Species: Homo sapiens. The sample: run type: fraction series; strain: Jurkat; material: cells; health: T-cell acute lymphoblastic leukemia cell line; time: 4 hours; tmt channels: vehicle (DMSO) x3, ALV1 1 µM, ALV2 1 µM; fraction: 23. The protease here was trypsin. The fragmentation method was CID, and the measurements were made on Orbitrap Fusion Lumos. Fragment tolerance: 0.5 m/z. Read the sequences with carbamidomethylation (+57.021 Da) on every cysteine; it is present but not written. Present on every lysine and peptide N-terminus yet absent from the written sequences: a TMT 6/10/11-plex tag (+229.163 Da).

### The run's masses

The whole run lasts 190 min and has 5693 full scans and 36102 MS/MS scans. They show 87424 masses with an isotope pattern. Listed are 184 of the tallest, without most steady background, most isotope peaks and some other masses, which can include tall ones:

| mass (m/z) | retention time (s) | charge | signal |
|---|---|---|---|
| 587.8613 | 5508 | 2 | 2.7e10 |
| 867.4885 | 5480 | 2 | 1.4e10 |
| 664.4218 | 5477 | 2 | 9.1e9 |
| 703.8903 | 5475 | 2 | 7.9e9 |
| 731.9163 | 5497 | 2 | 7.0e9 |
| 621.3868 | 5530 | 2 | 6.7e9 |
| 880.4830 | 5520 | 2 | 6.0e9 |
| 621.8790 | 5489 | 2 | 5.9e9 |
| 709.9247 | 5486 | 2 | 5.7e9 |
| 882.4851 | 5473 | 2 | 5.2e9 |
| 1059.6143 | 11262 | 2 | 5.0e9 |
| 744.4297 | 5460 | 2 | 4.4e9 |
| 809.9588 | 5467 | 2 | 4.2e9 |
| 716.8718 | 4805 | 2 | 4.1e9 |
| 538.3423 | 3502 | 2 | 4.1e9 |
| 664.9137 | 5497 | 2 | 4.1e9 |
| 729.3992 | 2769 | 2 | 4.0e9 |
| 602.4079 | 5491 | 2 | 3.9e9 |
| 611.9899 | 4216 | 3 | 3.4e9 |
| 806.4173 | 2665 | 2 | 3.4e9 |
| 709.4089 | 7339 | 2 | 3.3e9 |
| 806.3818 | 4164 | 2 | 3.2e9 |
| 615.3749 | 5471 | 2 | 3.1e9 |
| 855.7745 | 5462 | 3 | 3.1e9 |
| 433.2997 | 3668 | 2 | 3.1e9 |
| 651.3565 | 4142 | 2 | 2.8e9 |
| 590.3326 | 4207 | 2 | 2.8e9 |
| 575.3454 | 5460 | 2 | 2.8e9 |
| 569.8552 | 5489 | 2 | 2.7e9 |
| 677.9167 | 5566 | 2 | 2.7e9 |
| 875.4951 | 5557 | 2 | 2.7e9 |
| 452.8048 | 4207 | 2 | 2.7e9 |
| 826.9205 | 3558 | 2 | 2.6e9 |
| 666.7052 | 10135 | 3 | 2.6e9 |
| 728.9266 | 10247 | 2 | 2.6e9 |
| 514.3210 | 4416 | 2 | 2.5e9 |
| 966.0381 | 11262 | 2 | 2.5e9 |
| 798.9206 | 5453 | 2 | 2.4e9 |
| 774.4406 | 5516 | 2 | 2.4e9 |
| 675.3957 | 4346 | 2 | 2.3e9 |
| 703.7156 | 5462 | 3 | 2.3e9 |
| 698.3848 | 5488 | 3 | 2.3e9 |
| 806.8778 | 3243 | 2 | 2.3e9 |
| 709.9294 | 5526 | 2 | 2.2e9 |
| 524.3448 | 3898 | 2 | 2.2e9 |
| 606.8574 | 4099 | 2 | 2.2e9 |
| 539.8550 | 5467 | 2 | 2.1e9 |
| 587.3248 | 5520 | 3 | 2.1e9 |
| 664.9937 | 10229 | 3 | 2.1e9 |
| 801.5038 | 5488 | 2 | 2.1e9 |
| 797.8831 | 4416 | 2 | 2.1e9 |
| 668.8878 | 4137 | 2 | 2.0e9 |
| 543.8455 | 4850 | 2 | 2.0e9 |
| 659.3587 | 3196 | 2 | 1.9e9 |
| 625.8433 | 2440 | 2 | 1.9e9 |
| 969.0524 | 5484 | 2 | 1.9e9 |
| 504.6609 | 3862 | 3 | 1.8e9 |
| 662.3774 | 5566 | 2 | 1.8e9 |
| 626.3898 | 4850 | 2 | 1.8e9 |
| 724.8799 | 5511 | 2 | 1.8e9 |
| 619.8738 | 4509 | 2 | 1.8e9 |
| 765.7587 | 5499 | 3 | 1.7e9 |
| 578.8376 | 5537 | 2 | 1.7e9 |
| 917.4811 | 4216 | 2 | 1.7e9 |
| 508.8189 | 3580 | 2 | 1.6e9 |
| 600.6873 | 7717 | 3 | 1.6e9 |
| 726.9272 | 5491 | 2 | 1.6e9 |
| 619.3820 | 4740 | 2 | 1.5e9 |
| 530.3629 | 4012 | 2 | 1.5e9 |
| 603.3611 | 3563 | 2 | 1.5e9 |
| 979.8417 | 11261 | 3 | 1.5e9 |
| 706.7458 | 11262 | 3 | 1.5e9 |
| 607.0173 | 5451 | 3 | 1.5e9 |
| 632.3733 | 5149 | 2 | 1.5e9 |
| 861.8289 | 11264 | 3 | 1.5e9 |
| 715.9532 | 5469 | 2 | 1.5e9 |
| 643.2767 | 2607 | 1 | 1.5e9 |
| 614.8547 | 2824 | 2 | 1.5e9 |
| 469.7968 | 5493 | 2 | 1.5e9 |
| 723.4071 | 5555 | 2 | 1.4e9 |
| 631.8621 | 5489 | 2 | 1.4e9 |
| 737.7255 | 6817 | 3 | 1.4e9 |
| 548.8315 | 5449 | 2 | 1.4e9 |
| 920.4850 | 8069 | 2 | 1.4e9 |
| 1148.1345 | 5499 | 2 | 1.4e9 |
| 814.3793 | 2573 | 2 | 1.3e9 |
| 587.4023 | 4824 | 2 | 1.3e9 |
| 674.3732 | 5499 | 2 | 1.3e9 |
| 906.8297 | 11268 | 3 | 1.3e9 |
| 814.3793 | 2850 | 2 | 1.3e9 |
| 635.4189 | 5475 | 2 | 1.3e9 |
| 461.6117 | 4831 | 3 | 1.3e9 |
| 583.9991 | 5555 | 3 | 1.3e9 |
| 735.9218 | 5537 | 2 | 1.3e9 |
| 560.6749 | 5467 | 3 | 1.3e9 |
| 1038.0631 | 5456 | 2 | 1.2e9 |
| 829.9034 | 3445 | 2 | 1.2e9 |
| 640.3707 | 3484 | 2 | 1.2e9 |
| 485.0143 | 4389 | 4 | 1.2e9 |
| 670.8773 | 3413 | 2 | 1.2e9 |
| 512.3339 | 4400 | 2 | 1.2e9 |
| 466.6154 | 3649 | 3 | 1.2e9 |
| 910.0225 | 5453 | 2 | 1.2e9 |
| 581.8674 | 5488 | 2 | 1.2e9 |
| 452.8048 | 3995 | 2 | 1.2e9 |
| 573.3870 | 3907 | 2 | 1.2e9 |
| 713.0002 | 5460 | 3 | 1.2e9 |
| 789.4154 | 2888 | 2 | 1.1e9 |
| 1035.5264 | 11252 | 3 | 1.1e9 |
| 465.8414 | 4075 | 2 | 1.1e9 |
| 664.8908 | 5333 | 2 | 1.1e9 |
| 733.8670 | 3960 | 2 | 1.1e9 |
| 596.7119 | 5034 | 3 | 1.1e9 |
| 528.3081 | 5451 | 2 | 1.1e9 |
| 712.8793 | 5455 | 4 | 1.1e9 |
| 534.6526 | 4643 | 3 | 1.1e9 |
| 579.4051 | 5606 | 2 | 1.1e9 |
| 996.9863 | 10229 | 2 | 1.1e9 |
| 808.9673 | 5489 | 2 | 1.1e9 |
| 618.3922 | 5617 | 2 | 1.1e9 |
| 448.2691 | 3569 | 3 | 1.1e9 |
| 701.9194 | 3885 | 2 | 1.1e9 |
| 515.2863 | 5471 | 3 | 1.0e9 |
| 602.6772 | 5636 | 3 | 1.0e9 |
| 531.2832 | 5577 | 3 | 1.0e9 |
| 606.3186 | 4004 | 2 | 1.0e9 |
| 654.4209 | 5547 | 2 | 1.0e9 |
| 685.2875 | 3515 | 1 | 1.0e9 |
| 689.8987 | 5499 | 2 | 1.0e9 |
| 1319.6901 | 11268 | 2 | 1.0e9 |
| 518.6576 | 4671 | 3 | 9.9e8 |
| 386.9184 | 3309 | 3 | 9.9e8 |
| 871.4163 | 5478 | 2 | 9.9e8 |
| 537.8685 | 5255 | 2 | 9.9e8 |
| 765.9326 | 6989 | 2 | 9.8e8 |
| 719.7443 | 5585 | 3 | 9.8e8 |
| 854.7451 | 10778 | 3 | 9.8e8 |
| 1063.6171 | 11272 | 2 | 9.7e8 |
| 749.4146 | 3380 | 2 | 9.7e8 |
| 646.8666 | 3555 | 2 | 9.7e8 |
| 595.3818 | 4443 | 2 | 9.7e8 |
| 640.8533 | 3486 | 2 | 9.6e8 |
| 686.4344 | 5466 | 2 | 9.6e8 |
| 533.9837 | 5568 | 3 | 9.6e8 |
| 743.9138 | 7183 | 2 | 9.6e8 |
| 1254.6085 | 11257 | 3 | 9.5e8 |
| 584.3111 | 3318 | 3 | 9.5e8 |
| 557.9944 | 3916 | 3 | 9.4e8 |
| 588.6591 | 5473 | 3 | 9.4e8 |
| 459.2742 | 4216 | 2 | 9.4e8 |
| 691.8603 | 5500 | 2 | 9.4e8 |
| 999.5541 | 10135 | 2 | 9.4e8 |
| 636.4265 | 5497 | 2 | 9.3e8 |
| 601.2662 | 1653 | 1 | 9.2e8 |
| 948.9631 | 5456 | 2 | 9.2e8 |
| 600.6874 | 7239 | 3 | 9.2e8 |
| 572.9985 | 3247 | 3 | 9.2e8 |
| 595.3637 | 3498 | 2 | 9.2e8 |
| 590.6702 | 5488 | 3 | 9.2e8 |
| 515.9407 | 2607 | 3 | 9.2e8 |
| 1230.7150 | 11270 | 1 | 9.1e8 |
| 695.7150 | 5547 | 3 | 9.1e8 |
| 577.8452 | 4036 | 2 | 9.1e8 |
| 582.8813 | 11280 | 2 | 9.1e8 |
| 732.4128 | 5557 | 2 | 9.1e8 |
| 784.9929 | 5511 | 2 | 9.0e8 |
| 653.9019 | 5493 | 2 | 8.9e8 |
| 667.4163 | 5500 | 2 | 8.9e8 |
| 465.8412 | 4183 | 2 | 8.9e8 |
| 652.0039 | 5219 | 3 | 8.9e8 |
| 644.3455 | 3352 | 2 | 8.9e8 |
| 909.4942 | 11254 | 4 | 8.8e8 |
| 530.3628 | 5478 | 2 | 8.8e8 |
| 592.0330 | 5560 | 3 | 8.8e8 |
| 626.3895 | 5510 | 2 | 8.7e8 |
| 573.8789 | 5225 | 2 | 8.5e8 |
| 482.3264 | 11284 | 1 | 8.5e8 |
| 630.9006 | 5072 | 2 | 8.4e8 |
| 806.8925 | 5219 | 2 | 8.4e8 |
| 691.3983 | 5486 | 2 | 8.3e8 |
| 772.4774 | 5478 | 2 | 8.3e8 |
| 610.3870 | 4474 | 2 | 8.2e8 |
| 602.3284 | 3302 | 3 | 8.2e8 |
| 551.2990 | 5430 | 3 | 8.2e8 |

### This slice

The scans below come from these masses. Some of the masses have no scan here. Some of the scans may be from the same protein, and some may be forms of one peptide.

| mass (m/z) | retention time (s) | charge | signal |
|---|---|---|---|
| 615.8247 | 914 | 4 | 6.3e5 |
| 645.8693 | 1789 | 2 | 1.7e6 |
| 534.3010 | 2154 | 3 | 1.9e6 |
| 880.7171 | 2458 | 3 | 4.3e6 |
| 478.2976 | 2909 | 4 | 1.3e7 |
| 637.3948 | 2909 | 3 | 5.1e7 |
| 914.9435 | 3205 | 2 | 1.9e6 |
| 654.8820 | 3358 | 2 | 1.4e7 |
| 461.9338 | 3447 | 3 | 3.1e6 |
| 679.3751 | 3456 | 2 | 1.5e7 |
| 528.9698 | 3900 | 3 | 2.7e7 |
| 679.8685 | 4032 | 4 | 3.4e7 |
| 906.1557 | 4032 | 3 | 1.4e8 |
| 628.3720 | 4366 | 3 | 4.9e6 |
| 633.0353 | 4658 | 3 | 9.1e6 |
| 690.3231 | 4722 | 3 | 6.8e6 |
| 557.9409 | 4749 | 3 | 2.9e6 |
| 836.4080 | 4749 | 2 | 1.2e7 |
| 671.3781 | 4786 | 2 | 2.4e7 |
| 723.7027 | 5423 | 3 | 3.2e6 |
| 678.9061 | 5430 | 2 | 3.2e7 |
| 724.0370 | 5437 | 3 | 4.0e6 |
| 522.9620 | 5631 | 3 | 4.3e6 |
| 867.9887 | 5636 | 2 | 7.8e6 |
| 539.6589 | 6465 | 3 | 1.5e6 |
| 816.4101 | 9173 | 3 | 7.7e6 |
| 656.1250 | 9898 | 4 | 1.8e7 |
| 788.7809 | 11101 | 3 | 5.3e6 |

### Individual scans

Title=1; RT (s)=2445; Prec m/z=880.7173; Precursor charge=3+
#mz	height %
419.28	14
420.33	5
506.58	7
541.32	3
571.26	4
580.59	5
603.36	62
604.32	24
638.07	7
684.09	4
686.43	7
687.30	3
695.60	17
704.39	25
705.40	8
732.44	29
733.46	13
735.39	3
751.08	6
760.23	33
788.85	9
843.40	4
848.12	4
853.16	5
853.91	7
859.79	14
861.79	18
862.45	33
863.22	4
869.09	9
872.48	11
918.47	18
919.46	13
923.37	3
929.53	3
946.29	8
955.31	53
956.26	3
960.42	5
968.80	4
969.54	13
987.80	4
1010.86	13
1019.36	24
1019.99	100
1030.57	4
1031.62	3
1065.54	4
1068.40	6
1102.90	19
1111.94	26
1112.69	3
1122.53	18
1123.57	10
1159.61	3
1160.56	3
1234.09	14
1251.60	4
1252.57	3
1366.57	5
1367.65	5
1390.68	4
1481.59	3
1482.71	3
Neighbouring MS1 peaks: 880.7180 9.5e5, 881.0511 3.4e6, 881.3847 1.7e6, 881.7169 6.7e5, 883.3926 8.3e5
Candidate sequences:
  HSSYPAGTEDDEGM[Oxidation]GEEPSPFR (confidence 0.99)
Protein: Bcl2-associated agonist of cell death (BAD, Q92934)
Labelled peaks: y3 = 419.28; y3 M+1 = 420.33; b3 = 541.32; y5 = 603.36; y5 M+1 = 604.32; b11(2+) = 695.60; b4 = 704.39; b4 M+1 = 705.40; y6 = 732.44; y6 M+1 = 733.46; b12(2+) = 760.23; y7-18 = 843.40; b14(2+) = 861.79; b6 = 872.48; y8 = 918.47; y8 M+1 = 919.46; b7 = 929.53; b16(2+) = 955.31; b17(2+) = 1019.36; b8 = 1030.57; b8 M+1 = 1031.62; y9 = 1065.54; b19(2+) = 1111.94; y10 = 1122.53; y10 M+1 = 1123.57; b9 = 1159.61; b9 M+1 = 1160.56; y11 = 1251.60; y11 M+1 = 1252.57; y12 = 1366.57; y13 = 1481.59; y13 M+1 = 1482.71

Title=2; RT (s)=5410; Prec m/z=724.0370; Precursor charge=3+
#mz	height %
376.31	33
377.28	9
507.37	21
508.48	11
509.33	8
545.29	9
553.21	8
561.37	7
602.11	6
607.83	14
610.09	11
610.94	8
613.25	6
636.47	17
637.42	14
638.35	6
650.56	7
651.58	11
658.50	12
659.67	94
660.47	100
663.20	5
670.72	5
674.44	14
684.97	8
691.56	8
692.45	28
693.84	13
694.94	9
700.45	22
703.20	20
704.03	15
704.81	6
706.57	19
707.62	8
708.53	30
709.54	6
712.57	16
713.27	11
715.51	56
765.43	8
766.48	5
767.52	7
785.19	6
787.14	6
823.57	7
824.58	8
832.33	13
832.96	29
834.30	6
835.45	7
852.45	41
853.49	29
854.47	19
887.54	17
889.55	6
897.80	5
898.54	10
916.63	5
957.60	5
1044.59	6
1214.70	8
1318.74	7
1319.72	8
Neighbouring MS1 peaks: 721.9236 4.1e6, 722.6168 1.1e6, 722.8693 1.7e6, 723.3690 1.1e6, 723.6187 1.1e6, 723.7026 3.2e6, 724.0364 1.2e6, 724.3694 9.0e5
Candidate sequences:
  SLDIGNQM[Oxidation]NVSEEMK via the M+1 peak (confidence 0.95)
Protein: SCY1-like protein 2 (SCYL2, Q6P3W7)
Labelled peaks: y1 = 376.31; y1 M+1 = 377.28; y2 = 507.37; b3 = 545.29; b8(2+) = 553.21; b9(2+) = 610.09; y3 = 636.47; b10-18(2+) = 650.56; b4 = 658.50; b10(2+) = 659.67; b11(2+) = 703.20; b5 = 715.51; y4 = 765.43; y4 M+1 = 766.48; b12(2+) = 767.52; b13(2+) = 832.33; y5-17 = 835.45; y5 = 852.45; b7 = 957.60

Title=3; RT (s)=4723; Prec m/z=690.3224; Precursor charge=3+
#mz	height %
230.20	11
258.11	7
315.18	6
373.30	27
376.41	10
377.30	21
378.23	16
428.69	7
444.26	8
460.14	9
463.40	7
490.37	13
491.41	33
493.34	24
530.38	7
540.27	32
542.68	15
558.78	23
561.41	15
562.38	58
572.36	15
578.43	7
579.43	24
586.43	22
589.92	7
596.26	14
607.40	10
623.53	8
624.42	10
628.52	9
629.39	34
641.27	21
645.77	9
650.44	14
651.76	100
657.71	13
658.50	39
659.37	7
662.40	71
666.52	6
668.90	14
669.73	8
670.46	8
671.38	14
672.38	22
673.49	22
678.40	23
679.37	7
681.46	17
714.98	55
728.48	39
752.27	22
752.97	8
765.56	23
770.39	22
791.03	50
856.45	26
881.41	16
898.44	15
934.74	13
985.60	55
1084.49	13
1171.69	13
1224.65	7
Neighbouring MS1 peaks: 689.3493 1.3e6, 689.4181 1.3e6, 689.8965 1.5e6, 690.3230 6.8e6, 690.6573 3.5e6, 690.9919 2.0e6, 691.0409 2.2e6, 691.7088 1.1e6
Candidate sequences:
  GQDVVQEWQETS[Phospho]PTR (confidence 0.95)
Protein: Microtubule-associated protein 1A (MAP1A, P78559)
Labelled peaks: y2-18 = 258.11; b4(2+) = 315.18; y3 = 373.30; b7(2+) = 493.34; b3 = 530.38; y4 = 540.27; y8(2+) = 542.68; b8(2+) = 586.43; y9(2+) = 607.40; b4 = 629.39; y5 = 641.27; b9(2+) = 650.44; precursor-98(3+) = 657.71; y10-18(2+) = 662.40; y10(2+) = 671.38; y6-98 = 672.38; b10(2+) = 714.98; b5 = 728.48; y6-18 = 752.27; b11(2+) = 765.56; y6 = 770.39; b6 = 856.45; y7-17 = 881.41; y7 = 898.44; b7 = 985.60; y8 = 1084.49; b8 = 1171.69

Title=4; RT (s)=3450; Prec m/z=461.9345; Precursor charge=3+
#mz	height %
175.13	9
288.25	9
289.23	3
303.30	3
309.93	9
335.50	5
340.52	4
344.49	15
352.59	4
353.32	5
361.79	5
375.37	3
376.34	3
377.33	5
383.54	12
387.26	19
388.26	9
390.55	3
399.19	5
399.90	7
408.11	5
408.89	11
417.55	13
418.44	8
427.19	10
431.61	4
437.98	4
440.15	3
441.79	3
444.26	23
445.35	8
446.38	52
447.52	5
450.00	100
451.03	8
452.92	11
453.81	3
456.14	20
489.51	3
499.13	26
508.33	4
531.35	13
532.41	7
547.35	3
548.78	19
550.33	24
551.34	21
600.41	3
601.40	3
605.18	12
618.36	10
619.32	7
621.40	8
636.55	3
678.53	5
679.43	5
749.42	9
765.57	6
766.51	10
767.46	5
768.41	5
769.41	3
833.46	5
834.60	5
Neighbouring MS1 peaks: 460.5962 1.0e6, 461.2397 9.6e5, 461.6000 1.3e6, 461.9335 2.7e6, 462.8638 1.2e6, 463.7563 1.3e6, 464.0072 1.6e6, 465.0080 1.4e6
Candidate sequences:
  TSISSQYVIR via the M+1 peak (confidence 0.90)
  MVASM[Oxidation]SKR (confidence 0.05)
The fragments do not clearly separate these candidates.
Protein: tRNA-uridine aminocarboxypropyltransferase 2 (DTWD2, Q8NBA8)
Labelled peaks, taking the likeliest candidate: y1 = 175.13; y2 = 288.25; a1 = 303.30; y6(2+) = 383.54; y3 = 387.26; y7(2+) = 427.19; b7(2+) = 499.13; b3 = 531.35; b8(2+) = 548.78; y4 = 550.33; b4-18 = 600.41; b9(2+) = 605.18; b4 = 618.36; y5 = 678.53; y6 = 765.57; b6 = 833.46

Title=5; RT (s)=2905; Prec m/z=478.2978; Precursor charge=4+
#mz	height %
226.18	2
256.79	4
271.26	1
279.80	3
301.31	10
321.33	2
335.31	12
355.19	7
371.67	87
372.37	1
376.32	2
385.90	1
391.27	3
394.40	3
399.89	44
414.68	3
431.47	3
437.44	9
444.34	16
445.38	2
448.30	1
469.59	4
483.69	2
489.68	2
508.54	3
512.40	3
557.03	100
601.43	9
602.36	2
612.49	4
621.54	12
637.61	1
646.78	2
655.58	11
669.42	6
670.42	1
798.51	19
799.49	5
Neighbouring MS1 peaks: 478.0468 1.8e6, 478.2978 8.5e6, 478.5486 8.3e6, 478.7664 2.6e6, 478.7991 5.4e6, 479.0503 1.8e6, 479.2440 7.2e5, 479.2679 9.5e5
Candidate sequences:
  TLPQEPGKPQK (confidence 0.99)
Protein: Microtubule-associated protein 1A (MAP1A, P78559)
Labelled peaks: y3(2+) = 301.31; b4(2+) = 335.31; y6(3+) = 371.67; b5(2+) = 399.89; y7(3+) = 414.68; b2 = 444.34; b2 M+1 = 445.38; y5(2+) = 508.54; y6(2+) = 557.03; y3 = 601.43; y3 M+1 = 602.36; y7-18(2+) = 612.49; y7(2+) = 621.54; b8(2+) = 655.58; b4 = 669.42; b4 M+1 = 670.42; b5 = 798.51; b5 M+1 = 799.49

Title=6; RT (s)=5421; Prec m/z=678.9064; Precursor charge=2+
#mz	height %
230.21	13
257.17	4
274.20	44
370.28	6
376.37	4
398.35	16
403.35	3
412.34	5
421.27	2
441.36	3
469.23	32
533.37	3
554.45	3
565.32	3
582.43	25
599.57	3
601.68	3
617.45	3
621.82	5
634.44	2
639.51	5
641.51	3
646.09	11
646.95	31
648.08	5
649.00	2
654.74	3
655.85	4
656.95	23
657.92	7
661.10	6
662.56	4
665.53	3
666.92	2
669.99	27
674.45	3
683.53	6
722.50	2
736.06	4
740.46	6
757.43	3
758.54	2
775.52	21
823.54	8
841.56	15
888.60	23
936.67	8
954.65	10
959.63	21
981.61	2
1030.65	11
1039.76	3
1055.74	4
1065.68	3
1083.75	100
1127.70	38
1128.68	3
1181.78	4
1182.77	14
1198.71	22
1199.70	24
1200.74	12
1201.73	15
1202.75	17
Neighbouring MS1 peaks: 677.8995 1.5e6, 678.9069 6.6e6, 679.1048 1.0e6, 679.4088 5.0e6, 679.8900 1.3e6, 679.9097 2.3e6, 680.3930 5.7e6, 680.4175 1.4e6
Candidate sequences:
  PAALTGTLEVR (confidence 0.99)
Protein: Serine/threonine-protein kinase N2 (PKN2, Q16513)
Labelled peaks: y2-17 = 257.17; y2 = 274.20; a2 = 370.28; b2 = 398.35; y3 = 403.35; a3 = 441.36; b3 = 469.23; a4 = 554.45; b4 = 582.43; y5 = 617.45; b5-18 = 665.53; precursor-18(2+) = 669.99; y6 = 674.45; b5 = 683.53; b6-18 = 722.50; b6 = 740.46; y7-18 = 757.43; y7 = 775.52; b7-18 = 823.54; b7 = 841.56; y8 = 888.60; b8-18 = 936.67; b8 = 954.65; y9 = 959.63; y10 = 1030.65; a9 = 1055.74; b9-18 = 1065.68; b9 = 1083.75; b10 = 1182.77

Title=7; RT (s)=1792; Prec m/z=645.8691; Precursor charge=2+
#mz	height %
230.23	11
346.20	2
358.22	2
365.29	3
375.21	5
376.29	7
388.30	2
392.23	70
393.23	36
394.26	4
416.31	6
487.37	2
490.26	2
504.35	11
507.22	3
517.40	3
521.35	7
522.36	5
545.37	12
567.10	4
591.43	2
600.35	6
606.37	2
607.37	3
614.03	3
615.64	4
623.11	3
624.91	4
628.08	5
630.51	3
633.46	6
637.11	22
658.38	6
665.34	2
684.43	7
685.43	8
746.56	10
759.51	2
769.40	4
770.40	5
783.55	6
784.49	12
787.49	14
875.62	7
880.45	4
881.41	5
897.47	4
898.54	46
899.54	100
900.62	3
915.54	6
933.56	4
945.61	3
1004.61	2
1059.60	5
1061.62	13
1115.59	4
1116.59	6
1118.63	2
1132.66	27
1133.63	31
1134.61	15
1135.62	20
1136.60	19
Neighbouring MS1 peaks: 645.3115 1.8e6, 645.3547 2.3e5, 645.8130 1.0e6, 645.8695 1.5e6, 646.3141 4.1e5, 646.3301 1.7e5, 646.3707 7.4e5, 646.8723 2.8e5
Candidate sequences:
  GEELEQK (confidence 0.99)
Protein: TP53-binding protein 1 (TP53BP1, Q12888)
Labelled peaks: y1 = 376.29; a2 = 388.30; b2 = 416.31; y2-17 = 487.37; y2 = 504.35; a3 = 517.40; b3 = 545.37; y3 = 633.46; precursor-18(2+) = 637.11; b4 = 658.38; y4 = 746.56; a5 = 759.51; b5-18 = 769.40; b5 = 787.49; y5 = 875.62; b6-18 = 897.47; b6-17 = 898.54; b6 = 915.54; y6 = 1004.61

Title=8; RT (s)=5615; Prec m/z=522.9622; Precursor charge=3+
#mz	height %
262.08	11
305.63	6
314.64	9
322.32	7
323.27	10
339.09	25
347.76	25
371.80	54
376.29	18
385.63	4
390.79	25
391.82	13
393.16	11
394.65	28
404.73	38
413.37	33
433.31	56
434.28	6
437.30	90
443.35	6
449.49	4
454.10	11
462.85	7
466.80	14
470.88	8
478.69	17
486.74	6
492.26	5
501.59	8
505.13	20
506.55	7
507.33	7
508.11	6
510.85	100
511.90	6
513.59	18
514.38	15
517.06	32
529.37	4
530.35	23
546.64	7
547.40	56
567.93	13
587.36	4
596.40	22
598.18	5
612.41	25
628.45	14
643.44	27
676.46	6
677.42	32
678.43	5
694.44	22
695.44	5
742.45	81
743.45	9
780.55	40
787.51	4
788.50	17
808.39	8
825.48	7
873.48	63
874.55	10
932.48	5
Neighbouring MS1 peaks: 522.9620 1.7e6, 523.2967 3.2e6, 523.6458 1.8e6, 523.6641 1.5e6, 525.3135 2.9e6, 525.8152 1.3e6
Candidate sequences:
  DNALVMFNGK (confidence 0.99)
Protein: Ligand-dependent nuclear receptor-interacting factor 1 (LRIF1, Q5T3J3)
Labelled peaks: y4(2+) = 347.76; b5(2+) = 371.80; y1 = 376.29; y5(2+) = 413.37; y2 = 433.31; y2 M+1 = 434.28; b6(2+) = 437.30; y6(2+) = 462.85; b7(2+) = 510.85; precursor-18(3+) = 517.06; y3-18 = 529.37; b3 = 530.35; y3 = 547.40; b8(2+) = 567.93; b9-18(2+) = 587.36; b9(2+) = 596.40; b4 = 643.44; y4-18 = 676.46; y4-17 = 677.42; y4-17 M+1 = 678.43; y4 = 694.44; y4 M+1 = 695.44; b5 = 742.45; b5 M+1 = 743.45; y5 = 825.48; b6 = 873.48; b6 M+1 = 874.55

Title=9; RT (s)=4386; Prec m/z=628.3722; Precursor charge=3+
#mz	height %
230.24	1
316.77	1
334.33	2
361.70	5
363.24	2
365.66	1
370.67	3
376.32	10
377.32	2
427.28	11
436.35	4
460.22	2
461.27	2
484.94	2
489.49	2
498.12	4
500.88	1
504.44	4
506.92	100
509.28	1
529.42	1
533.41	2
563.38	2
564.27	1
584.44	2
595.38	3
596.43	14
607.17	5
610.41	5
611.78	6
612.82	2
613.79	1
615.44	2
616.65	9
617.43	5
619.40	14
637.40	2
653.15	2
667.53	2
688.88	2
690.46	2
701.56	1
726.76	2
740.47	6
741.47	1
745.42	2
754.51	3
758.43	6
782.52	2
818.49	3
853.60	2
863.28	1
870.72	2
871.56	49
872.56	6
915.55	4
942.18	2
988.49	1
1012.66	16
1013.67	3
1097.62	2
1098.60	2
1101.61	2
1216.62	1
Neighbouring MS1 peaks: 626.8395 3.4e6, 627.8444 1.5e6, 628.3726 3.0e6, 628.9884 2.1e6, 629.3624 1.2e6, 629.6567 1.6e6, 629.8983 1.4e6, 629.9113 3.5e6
Candidate sequences:
  SVPASSLPPSVQQK (confidence 0.99)
Protein: Ligand-dependent nuclear receptor-interacting factor 1 (LRIF1, Q5T3J3)
Labelled peaks: y1 = 376.32; y1 M+1 = 377.32; b7-18(2+) = 427.28; b7(2+) = 436.35; b8(2+) = 484.94; y2 = 504.44; y7(2+) = 506.92; y8(2+) = 563.38; y9(2+) = 607.17; y3-17 = 615.44; b12(2+) = 690.46; b6-18 = 740.47; b6-18 M+1 = 741.47; b13-18(2+) = 745.42; b13(2+) = 754.51; b6 = 758.43; y5 = 818.49; b7 = 871.56; b7 M+1 = 872.56; y6 = 915.55; y7 = 1012.66; y7 M+1 = 1013.67

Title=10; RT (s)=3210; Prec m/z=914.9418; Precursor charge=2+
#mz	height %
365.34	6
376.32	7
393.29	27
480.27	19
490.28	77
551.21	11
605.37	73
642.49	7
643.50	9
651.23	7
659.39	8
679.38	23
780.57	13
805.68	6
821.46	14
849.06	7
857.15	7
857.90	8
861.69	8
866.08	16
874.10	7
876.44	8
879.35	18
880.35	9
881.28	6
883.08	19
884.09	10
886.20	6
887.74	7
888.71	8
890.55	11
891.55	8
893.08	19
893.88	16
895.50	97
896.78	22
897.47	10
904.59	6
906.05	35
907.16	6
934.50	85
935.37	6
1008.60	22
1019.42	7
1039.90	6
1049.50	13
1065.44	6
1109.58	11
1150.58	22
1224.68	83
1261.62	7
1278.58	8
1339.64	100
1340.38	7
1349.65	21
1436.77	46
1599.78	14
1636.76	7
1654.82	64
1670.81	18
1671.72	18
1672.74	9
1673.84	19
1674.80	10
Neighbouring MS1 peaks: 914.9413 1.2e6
Candidate sequences:
  YSAQTDITDDSLDR (confidence 0.99)
Protein: Microtubule-associated protein 1A (MAP1A, P78559)
Labelled peaks: a1 = 365.34; b1 = 393.29; b2 = 480.27; y4 = 490.28; b3 = 551.21; y5 = 605.37; b4 = 679.38; b5 = 780.57; y7 = 821.46; b6 = 895.50; precursor-18(2+) = 906.05; y8 = 934.50; y8 M+1 = 935.37; b7 = 1008.60; y9 = 1049.50; b8 = 1109.58; y10 = 1150.58; b9 = 1224.68; y11-17 = 1261.62; y11 = 1278.58; b10 = 1339.64; y12 = 1349.65; y13 = 1436.77; b13-18 = 1636.76; b13 = 1654.82

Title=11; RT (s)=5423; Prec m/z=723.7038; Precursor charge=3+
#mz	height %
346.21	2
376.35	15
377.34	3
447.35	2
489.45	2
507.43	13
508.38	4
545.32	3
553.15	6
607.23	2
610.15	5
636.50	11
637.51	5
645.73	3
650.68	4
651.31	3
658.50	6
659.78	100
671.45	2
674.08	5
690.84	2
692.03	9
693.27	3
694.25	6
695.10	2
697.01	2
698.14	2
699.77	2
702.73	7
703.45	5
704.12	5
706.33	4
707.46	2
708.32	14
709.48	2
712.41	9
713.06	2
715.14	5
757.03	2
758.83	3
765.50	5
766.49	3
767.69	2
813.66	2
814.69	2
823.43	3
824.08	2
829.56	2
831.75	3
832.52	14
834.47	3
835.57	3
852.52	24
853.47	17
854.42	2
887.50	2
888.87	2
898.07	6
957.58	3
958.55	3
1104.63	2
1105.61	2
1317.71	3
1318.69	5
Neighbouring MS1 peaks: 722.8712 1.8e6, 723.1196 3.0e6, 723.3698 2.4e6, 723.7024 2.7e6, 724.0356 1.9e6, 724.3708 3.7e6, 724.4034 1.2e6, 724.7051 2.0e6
Candidate sequences:
  SLDIGNQM[Oxidation]NVSEEMK (confidence 0.99)
Protein: SCY1-like protein 2 (SCYL2, Q6P3W7)
Labelled peaks: y1 = 376.35; y1 M+1 = 377.34; y2-18 = 489.45; y2 = 507.43; y2 M+1 = 508.38; b3 = 545.32; y3 = 636.50; y3 M+1 = 637.51; b4 = 658.50; b10(2+) = 659.78; y4 = 765.50; y4 M+1 = 766.49; b6 = 829.56; y5-18 = 834.47; y5 = 852.52; y5 M+1 = 853.47; b7 = 957.58; b8 = 1104.63; b10 = 1317.71

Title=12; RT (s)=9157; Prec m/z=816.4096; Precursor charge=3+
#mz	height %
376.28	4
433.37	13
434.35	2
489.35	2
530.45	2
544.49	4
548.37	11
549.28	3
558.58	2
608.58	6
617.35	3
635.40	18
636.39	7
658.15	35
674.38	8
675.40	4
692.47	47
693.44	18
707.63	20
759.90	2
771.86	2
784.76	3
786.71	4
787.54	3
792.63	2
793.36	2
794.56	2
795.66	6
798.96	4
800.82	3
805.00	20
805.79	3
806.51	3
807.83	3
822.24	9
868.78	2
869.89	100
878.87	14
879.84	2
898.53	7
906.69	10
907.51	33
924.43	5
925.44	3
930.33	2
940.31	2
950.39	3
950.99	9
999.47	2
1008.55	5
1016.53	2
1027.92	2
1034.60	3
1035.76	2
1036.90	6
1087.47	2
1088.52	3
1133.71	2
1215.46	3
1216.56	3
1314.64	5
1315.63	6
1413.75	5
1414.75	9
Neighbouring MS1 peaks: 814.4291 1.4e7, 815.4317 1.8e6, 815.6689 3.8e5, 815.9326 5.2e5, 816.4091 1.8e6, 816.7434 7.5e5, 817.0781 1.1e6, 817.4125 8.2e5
Candidate sequences:
  CVSGCMYQVVQTIGSDGK (confidence 0.99)
Protein: Ligand-dependent nuclear receptor-interacting factor 1 (LRIF1, Q5T3J3)
Labelled peaks: y1 = 376.28; y2 = 433.37; y2 M+1 = 434.35; b2 = 489.35; y3 = 548.37; y3 M+1 = 549.28; y4 = 635.40; y4 M+1 = 636.39; b9(2+) = 658.15; y5-18 = 674.38; y5 = 692.47; y5 M+1 = 693.44; b10(2+) = 707.63; b5 = 793.36; b12(2+) = 822.24; b13-18(2+) = 869.89; b13(2+) = 878.87; y7 = 906.69; b6 = 924.43; b6 M+1 = 925.44; y8-18 = 1016.53; y8 = 1034.60; b7 = 1087.47; y9 = 1133.71; b8 = 1215.46; b8 M+1 = 1216.56; b9 = 1314.64; b10 = 1413.75

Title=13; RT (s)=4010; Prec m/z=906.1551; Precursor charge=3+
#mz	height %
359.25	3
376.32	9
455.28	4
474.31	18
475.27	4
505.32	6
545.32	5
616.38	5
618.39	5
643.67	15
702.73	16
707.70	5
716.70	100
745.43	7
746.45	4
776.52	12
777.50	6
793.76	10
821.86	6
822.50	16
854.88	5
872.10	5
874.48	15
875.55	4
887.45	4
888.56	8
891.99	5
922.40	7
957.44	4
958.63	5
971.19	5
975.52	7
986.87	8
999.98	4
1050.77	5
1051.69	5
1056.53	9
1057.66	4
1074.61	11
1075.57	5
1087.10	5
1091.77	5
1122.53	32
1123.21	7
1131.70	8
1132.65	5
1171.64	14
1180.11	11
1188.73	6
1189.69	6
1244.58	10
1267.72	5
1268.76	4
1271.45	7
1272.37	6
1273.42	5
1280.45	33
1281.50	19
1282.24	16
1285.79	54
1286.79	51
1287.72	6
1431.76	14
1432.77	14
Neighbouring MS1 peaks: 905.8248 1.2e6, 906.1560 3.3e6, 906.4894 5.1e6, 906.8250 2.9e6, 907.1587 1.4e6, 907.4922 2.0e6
Candidate sequences:
  EDAAEETVKPGPEEGTLEK (confidence 0.99)
Protein: Microtubule-associated protein 1A (MAP1A, P78559)
Labelled peaks: b1 = 359.25; y1 = 376.32; b2 = 474.31; b2 M+1 = 475.27; y2 = 505.32; b3 = 545.32; b4 = 616.38; y3 = 618.39; y10(2+) = 643.67; b9(2+) = 716.70; b5 = 745.43; b5 M+1 = 746.45; y5 = 776.52; y5 M+1 = 777.50; b11(2+) = 793.76; b6 = 874.48; b6 M+1 = 875.55; y6-17 = 888.56; b7-18 = 957.44; b14(2+) = 971.19; b7 = 975.52; y14(2+) = 986.87; b8-18 = 1056.53; b8-18 M+1 = 1057.66; b8 = 1074.61; b8 M+1 = 1075.57; y17(2+) = 1122.53; y8 = 1131.70; y8 M+1 = 1132.65; y18(2+) = 1180.11; y9 = 1188.73; y10-18 = 1267.72; y10 = 1285.79; y10 M+1 = 1286.79; b9 = 1431.76; b9 M+1 = 1432.77

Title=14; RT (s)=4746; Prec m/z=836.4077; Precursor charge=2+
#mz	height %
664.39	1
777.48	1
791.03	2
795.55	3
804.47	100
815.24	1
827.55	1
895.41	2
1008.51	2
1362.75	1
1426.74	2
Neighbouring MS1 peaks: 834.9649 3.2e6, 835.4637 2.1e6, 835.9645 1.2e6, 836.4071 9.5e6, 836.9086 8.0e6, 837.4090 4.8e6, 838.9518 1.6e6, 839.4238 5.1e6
Candidate sequences:
  TM[Oxidation]SVLSCICEAR (confidence 0.90)
Protein: TP53-binding protein 1 (TP53BP1, Q12888)
Labelled peaks: b4 = 664.39; b5 = 777.48; y8 = 1008.51; b10 = 1426.74

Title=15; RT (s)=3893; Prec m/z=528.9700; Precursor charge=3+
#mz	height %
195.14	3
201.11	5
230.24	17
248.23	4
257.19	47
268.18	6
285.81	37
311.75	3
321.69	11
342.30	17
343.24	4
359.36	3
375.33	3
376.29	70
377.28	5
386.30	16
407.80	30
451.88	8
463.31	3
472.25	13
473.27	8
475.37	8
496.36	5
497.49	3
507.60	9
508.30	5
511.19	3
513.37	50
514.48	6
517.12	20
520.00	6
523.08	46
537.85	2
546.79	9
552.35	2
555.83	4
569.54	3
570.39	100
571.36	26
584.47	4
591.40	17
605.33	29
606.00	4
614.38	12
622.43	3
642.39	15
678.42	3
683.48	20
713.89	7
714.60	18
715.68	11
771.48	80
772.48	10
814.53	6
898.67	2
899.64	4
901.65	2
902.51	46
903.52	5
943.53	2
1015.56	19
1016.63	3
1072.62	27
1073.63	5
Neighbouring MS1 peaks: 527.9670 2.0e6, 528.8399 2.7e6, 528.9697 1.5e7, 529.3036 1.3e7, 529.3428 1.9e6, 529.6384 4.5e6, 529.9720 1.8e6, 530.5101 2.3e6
Candidate sequences:
  NQVAEMLGHK (confidence 0.99)
Protein: WD repeat-containing protein 62 (WDR62, O43379)
Labelled peaks: y2(2+) = 257.19; y3(2+) = 285.81; b4(2+) = 321.69; y4(2+) = 342.30; y1-17 = 359.36; y1 = 376.29; b5(2+) = 386.30; y5(2+) = 407.80; b6(2+) = 451.88; y6-18(2+) = 463.31; b2 or y6(2+) = 472.25; y2-17 = 496.36; y2 = 513.37; y2 M+1 = 514.48; precursor-18(3+) = 523.08; y3-18 = 552.35; y3 = 570.39; b9(2+) = 605.33; a4 = 614.38; b4 = 642.39; y4 = 683.48; b5 = 771.48; b5 M+1 = 772.48; y5 = 814.53; b6 = 902.51; b6 M+1 = 903.52; y6 = 943.53; b7 = 1015.56; b7 M+1 = 1016.63; b8 = 1072.62; b8 M+1 = 1073.63

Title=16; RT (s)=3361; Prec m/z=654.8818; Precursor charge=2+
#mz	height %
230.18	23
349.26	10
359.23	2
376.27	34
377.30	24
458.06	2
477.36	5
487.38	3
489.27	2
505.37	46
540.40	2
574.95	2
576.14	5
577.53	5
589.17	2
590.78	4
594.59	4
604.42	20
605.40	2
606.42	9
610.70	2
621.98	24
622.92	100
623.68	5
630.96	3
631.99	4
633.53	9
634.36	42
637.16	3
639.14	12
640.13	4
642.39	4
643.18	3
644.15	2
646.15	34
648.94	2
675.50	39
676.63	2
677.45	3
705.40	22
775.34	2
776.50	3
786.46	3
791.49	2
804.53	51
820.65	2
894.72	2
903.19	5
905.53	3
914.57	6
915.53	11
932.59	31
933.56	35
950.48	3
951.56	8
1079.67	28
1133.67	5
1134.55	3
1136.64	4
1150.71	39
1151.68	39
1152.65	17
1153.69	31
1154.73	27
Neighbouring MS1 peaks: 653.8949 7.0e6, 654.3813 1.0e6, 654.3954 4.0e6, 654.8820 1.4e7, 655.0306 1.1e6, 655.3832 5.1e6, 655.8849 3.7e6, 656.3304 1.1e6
Candidate sequences:
  FQEAVEK (confidence 0.80)
Protein: Endoplasmic reticulum mannosyl-oligosaccharide 1,2-alpha-mannosidase (MAN1B1, Q9UKM7), if the peptide is right
Labelled peaks: a1 = 349.26; y1-17 = 359.23; y1 = 376.27; b1 = 377.30; a2 = 477.36; y2 or b2 = 505.37; y3 = 604.42; y3 M+1 = 605.40; a3 = 606.42; b3 = 634.36; precursor-18(2+) = 646.15; y4 = 675.50; y4 M+1 = 676.63; a4 = 677.45; b4 = 705.40; a5 = 776.50; y5 = 804.53; a6 = 905.53; y6-18 = 914.57; b6-18 or y6-17 = 915.53; y6 = 932.59; b6 = 933.56

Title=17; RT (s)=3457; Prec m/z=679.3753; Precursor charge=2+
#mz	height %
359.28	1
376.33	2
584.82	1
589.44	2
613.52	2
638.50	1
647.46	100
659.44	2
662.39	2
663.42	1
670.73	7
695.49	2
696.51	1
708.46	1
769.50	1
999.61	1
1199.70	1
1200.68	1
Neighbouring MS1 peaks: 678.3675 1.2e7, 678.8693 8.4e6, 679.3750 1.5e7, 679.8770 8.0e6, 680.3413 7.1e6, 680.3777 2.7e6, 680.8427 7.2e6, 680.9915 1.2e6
Candidate sequences:
  ETEFM[Oxidation]VK (confidence 0.90)
Protein: Ligand-dependent nuclear receptor-interacting factor 1 (LRIF1, Q5T3J3)
Labelled peaks: y1 = 376.33

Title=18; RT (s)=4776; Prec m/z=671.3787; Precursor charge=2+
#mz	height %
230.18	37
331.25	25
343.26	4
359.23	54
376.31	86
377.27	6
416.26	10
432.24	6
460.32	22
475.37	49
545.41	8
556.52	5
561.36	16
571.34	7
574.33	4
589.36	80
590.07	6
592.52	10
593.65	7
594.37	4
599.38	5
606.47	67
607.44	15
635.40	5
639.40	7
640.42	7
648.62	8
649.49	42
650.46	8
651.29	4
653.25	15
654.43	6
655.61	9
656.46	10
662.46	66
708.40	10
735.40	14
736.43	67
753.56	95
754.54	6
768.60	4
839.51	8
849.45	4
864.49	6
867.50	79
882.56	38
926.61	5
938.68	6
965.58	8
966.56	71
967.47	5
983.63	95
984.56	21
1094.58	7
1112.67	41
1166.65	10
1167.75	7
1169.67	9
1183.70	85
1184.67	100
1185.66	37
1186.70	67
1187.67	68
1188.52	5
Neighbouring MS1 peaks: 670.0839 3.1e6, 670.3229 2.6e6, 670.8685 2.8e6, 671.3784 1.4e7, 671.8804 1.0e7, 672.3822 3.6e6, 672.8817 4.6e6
Candidate sequences:
  ETEFMVK (confidence 0.99)
Protein: Ligand-dependent nuclear receptor-interacting factor 1 (LRIF1, Q5T3J3)
Labelled peaks: a1 = 331.25; b1 = 359.23; y1 = 376.31; a2 = 432.24; b2 = 460.32; y2 = 475.37; a3 = 561.36; b3-18 = 571.34; b3 = 589.36; y3 = 606.47; y3 M+1 = 607.44; precursor-18(2+) = 662.46; a4 = 708.40; b4 = 736.43; y4 = 753.56; y4 M+1 = 754.54; a5 = 839.51; b5-18 = 849.45; y5-18 = 864.49; b5 = 867.50; y5 = 882.56; y6-18 = 965.58; b6 = 966.56; b6 M+1 = 967.47; y6 = 983.63; y6 M+1 = 984.56

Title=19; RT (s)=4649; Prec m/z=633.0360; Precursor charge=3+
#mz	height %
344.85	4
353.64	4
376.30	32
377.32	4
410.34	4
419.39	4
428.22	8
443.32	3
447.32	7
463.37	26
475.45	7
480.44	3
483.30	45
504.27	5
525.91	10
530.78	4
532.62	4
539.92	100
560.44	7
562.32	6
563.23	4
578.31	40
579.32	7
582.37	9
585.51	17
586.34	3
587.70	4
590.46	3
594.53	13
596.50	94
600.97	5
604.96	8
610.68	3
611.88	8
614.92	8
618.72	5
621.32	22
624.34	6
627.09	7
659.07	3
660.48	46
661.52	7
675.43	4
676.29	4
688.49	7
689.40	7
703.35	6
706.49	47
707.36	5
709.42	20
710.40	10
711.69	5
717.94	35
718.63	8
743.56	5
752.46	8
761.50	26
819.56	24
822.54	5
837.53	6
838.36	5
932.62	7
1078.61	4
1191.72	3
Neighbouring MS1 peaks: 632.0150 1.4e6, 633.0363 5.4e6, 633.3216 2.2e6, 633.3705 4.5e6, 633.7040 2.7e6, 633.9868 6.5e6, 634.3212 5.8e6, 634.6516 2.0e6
Candidate sequences:
  LHGTAQQLLQDSK (confidence 0.99)
Protein: Serine/threonine-protein kinase N2 (PKN2, Q16513)
Labelled peaks: y1 = 376.30; y1 M+1 = 377.32; b6(2+) = 419.39; y2 = 463.37; b2 = 480.44; b7(2+) = 483.30; b8(2+) = 539.92; y3-18 = 560.44; y3 = 578.31; y3 M+1 = 579.32; b9(2+) = 596.50; y9-18(2+) or b4-17 = 621.32; b10(2+) = 660.48; y4-18 = 688.49; y4-17 = 689.40; y4 = 706.49; y4 M+1 = 707.36; b5 or y11(2+) = 709.42; b11(2+) = 717.94; b12-18(2+) = 752.46; b12(2+) = 761.50; y5 = 819.56; b6 = 837.53; y6 = 932.62; b8 = 1078.61; b9 = 1191.72

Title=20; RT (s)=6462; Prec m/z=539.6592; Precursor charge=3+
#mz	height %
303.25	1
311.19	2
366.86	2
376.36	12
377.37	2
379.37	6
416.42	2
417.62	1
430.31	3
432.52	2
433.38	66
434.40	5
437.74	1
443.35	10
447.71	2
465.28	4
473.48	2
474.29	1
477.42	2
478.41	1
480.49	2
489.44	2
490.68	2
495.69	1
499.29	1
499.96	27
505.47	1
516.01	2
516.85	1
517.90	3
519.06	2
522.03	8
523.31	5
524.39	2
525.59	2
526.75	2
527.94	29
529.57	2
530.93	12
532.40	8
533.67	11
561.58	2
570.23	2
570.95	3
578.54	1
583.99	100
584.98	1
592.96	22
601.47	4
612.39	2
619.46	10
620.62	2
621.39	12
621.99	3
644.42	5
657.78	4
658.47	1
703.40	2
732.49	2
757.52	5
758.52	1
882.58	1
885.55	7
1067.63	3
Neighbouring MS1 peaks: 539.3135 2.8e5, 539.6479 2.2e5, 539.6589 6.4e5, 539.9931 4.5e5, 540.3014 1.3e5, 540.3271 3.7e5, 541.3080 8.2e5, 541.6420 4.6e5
Candidate sequences:
  N[Deamidated]GEILQISVGK (confidence 0.95)
Protein: Thioredoxin-related transmembrane protein 4 (TMX4, Q9H1E5)
Labelled peaks: y5(2+) = 366.86; y1 = 376.36; y1 M+1 = 377.37; b5(2+) = 379.37; y2 = 433.38; b6(2+) = 443.35; b7(2+) = 499.96; y3 = 532.40; precursor-18(3+) = 533.67; b9-18(2+) = 583.99; b9(2+) = 592.96; y4-18 = 601.47; b10-18(2+) = 612.39; y4 = 619.46; y4 M+1 = 620.62; b10(2+) = 621.39; b4 = 644.42; y5 = 732.49; b5 = 757.52; b5 M+1 = 758.52; b6 = 885.55; b8-18 = 1067.63

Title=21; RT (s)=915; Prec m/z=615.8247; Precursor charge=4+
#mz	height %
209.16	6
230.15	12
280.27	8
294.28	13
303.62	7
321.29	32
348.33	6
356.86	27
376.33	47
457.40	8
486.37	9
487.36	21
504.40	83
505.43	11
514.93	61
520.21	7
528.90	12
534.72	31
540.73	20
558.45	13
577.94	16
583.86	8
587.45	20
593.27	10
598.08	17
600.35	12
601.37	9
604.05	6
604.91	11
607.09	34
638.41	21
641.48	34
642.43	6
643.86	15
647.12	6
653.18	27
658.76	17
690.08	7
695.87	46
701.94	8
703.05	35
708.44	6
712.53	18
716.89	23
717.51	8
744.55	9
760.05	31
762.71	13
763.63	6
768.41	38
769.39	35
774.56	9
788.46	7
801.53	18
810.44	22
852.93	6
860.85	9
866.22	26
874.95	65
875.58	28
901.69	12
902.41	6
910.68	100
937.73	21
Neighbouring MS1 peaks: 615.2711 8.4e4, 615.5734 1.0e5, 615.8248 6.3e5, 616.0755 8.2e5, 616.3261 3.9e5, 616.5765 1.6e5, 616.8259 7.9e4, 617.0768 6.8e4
Candidate sequences:
  KPTQDSCENTEAHQK (confidence 0.99)
Protein: CASP8-associated protein 2 (CASP8AP2, Q9UKL3)
Labelled peaks: b1(2+) = 294.28; y3(2+) = 321.29; y4(2+) = 356.86; y1 = 376.33; b4(2+) = 457.40; y2-18 = 486.37; y2-17 = 487.36; y2 = 504.40; y2 M+1 = 505.43; b5(2+) = 514.93; y7(2+) = 528.90; b6(2+) = 558.45; b1 = 587.45; y8(2+) or y13(3+) = 593.27; b7(2+) = 638.41; y3 = 641.48; y3 M+1 = 642.43; b14(3+) = 695.87; b8(2+) = 703.05; y4 = 712.53; y10(2+) = 716.89; b9(2+) = 760.05; y11(2+) = 774.56; b10-18(2+) = 801.53; b10(2+) = 810.44; b11(2+) = 874.95; b12-18(2+) = 901.69; b12(2+) = 910.68; y14(2+) = 937.73

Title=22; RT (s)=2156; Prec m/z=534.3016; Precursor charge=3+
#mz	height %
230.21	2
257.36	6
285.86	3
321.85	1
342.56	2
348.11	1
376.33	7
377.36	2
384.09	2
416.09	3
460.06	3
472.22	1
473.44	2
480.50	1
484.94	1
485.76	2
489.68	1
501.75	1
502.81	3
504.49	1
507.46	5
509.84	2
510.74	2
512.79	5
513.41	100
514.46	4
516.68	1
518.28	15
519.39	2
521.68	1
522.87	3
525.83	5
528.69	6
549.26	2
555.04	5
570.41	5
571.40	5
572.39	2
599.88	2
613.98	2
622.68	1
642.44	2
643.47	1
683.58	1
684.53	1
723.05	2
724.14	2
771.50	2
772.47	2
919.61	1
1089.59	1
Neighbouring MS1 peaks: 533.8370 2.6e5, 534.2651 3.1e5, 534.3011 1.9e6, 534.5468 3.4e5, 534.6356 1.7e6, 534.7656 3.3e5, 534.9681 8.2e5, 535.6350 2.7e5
Compared with scan 15, the neutral mass is about 15.99 Da heavier. The peaks in common include scan 15's b5, y1, y2, y2(2+), y3 and y3(2+). Shifted by that mass, divided by the ion's charge: scan 15's b6(2+) to 460.06, y5(2+) to 416.09.
Candidate sequences:
  NQVAEM[Oxidation]LGHK (confidence 0.99)
Protein: WD repeat-containing protein 62 (WDR62, O43379)
Labelled peaks: y2(2+) = 257.36; y3(2+) = 285.86; y1 = 376.33; y1 M+1 = 377.36; y5(2+) = 416.09; b6(2+) = 460.06; y2 = 513.41; y2 M+1 = 514.46; y3 = 570.41; b3 = 571.40; b3 M+1 = 572.39; b5 = 771.50

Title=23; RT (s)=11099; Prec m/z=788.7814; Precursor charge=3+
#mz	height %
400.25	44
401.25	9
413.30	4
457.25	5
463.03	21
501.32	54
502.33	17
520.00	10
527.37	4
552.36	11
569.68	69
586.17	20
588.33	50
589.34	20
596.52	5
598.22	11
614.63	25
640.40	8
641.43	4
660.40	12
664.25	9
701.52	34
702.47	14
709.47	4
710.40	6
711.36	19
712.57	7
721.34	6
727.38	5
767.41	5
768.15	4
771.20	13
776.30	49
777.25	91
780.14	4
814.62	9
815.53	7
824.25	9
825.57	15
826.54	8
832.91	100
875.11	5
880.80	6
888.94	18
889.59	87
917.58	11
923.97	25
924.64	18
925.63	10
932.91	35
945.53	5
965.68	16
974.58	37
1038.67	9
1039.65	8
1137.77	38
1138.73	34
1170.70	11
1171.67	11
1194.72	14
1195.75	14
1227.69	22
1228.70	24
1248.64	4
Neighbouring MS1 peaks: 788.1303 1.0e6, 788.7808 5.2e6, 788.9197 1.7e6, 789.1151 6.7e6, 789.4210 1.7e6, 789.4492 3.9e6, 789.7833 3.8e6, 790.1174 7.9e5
Candidate sequences:
  TLGPINVNVGPQMIISTPQR (confidence 0.99)
Protein: Transcription factor Dp-2 (TFDP2, Q14188)
Labelled peaks: y3 = 400.25; y3 M+1 = 401.25; b6(2+) = 413.30; y4 or b3 = 501.32; b8(2+) = 520.00; y10(2+) = 586.17; y5 = 588.33; y5 M+1 = 589.34; b10(2+) or b4 = 598.22; y11(2+) = 614.63; y12(2+) = 664.25; y6 = 701.52; y6 M+1 = 702.47; b12(2+) = 710.40; b5 = 711.36; b13(2+) = 776.30; y7 = 814.62; b6 = 825.57; b6 M+1 = 826.54; b14(2+) = 832.91; y16-18(2+) = 875.11; b15(2+) = 888.94; b7 = 924.64; b7 M+1 = 925.63; b16(2+) or y17(2+) = 932.91; y8 = 945.53; b8 = 1038.67; b8 M+1 = 1039.65; b9 = 1137.77; b9 M+1 = 1138.73; y10 = 1170.70; b10 = 1194.72; y11 = 1227.69

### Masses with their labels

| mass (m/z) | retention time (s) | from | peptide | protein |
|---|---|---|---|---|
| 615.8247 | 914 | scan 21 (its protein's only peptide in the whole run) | KPTQDSCENTEAHQK | CASP8AP2 (rests on one peptide) |
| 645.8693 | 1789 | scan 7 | GEELEQK | TP53BP1 |
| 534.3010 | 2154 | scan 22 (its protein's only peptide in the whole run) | NQVAEM[Oxidation]LGHK | WDR62 (rests on one peptide) |
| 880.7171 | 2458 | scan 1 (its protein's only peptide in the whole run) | HSSYPAGTEDDEGM[Oxidation]GEEPSPFR | BAD (rests on one peptide) |
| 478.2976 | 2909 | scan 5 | TLPQEPGKPQK | MAP1A |
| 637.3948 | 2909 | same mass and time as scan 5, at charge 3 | TLPQEPGKPQK | MAP1A |
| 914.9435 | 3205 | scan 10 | YSAQTDITDDSLDR | MAP1A |
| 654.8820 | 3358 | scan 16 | FQEAVEK (uncertain) | MAN1B1, if the peptide is right |
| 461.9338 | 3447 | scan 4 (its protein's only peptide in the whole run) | TSISSQYVIR via the M+1 peak | DTWD2 (rests on one peptide) |
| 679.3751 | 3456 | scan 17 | ETEFM[Oxidation]VK | LRIF1 |
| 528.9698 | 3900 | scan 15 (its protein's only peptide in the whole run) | NQVAEMLGHK | WDR62 (rests on one peptide) |
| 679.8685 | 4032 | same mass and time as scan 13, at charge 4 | EDAAEETVKPGPEEGTLEK | MAP1A |
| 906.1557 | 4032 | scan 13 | EDAAEETVKPGPEEGTLEK | MAP1A |
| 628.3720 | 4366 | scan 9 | SVPASSLPPSVQQK | LRIF1 |
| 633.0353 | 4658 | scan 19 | LHGTAQQLLQDSK | PKN2 |
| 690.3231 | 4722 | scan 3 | GQDVVQEWQETS[Phospho]PTR | MAP1A |
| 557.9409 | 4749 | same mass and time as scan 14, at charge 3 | TM[Oxidation]SVLSCICEAR | TP53BP1 |
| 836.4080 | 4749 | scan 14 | TM[Oxidation]SVLSCICEAR | TP53BP1 |
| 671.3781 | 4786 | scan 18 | ETEFMVK | LRIF1 |
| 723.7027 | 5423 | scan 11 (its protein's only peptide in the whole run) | SLDIGNQM[Oxidation]NVSEEMK | SCYL2 (rests on one peptide) |
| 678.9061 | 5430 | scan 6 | PAALTGTLEVR | PKN2 |
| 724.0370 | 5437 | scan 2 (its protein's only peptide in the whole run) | SLDIGNQM[Oxidation]NVSEEMK via the M+1 peak | SCYL2 (rests on one peptide) |
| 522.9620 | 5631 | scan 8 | DNALVMFNGK | LRIF1 |
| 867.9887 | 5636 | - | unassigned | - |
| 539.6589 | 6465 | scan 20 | N[Deamidated]GEILQISVGK | TMX4 |
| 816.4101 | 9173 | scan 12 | CVSGCMYQVVQTIGSDGK | LRIF1 |
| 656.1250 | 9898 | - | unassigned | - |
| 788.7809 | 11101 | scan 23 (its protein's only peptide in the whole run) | TLGPINVNVGPQMIISTPQR | TFDP2 (rests on one peptide) |

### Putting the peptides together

- Scans 3, 5, 10 and 13: 4 peptides of Microtubule-associated protein 1A (MAP1A, P78559). These scans cover residues 1042-1060, 1124-1134, 1273-1286 and 1643-1657 of its 2803 residues.
- Scans 6 and 19: 2 peptides of Serine/threonine-protein kinase N2 (PKN2, Q16513). These scans cover residues 172-184 and 324-334 of its 984 residues.
- Scans 7 and 14: 2 peptides of TP53-binding protein 1 (TP53BP1, Q12888). These scans cover residues 136-142 and 1032-1043 of its 1972 residues.
- Scans 8, 9, 12, 17 and 18: 4 peptides of Ligand-dependent nuclear receptor-interacting factor 1 (LRIF1, Q5T3J3). These scans cover residues 23-40, 195-208, 354-363 and 611-617 of its 769 residues.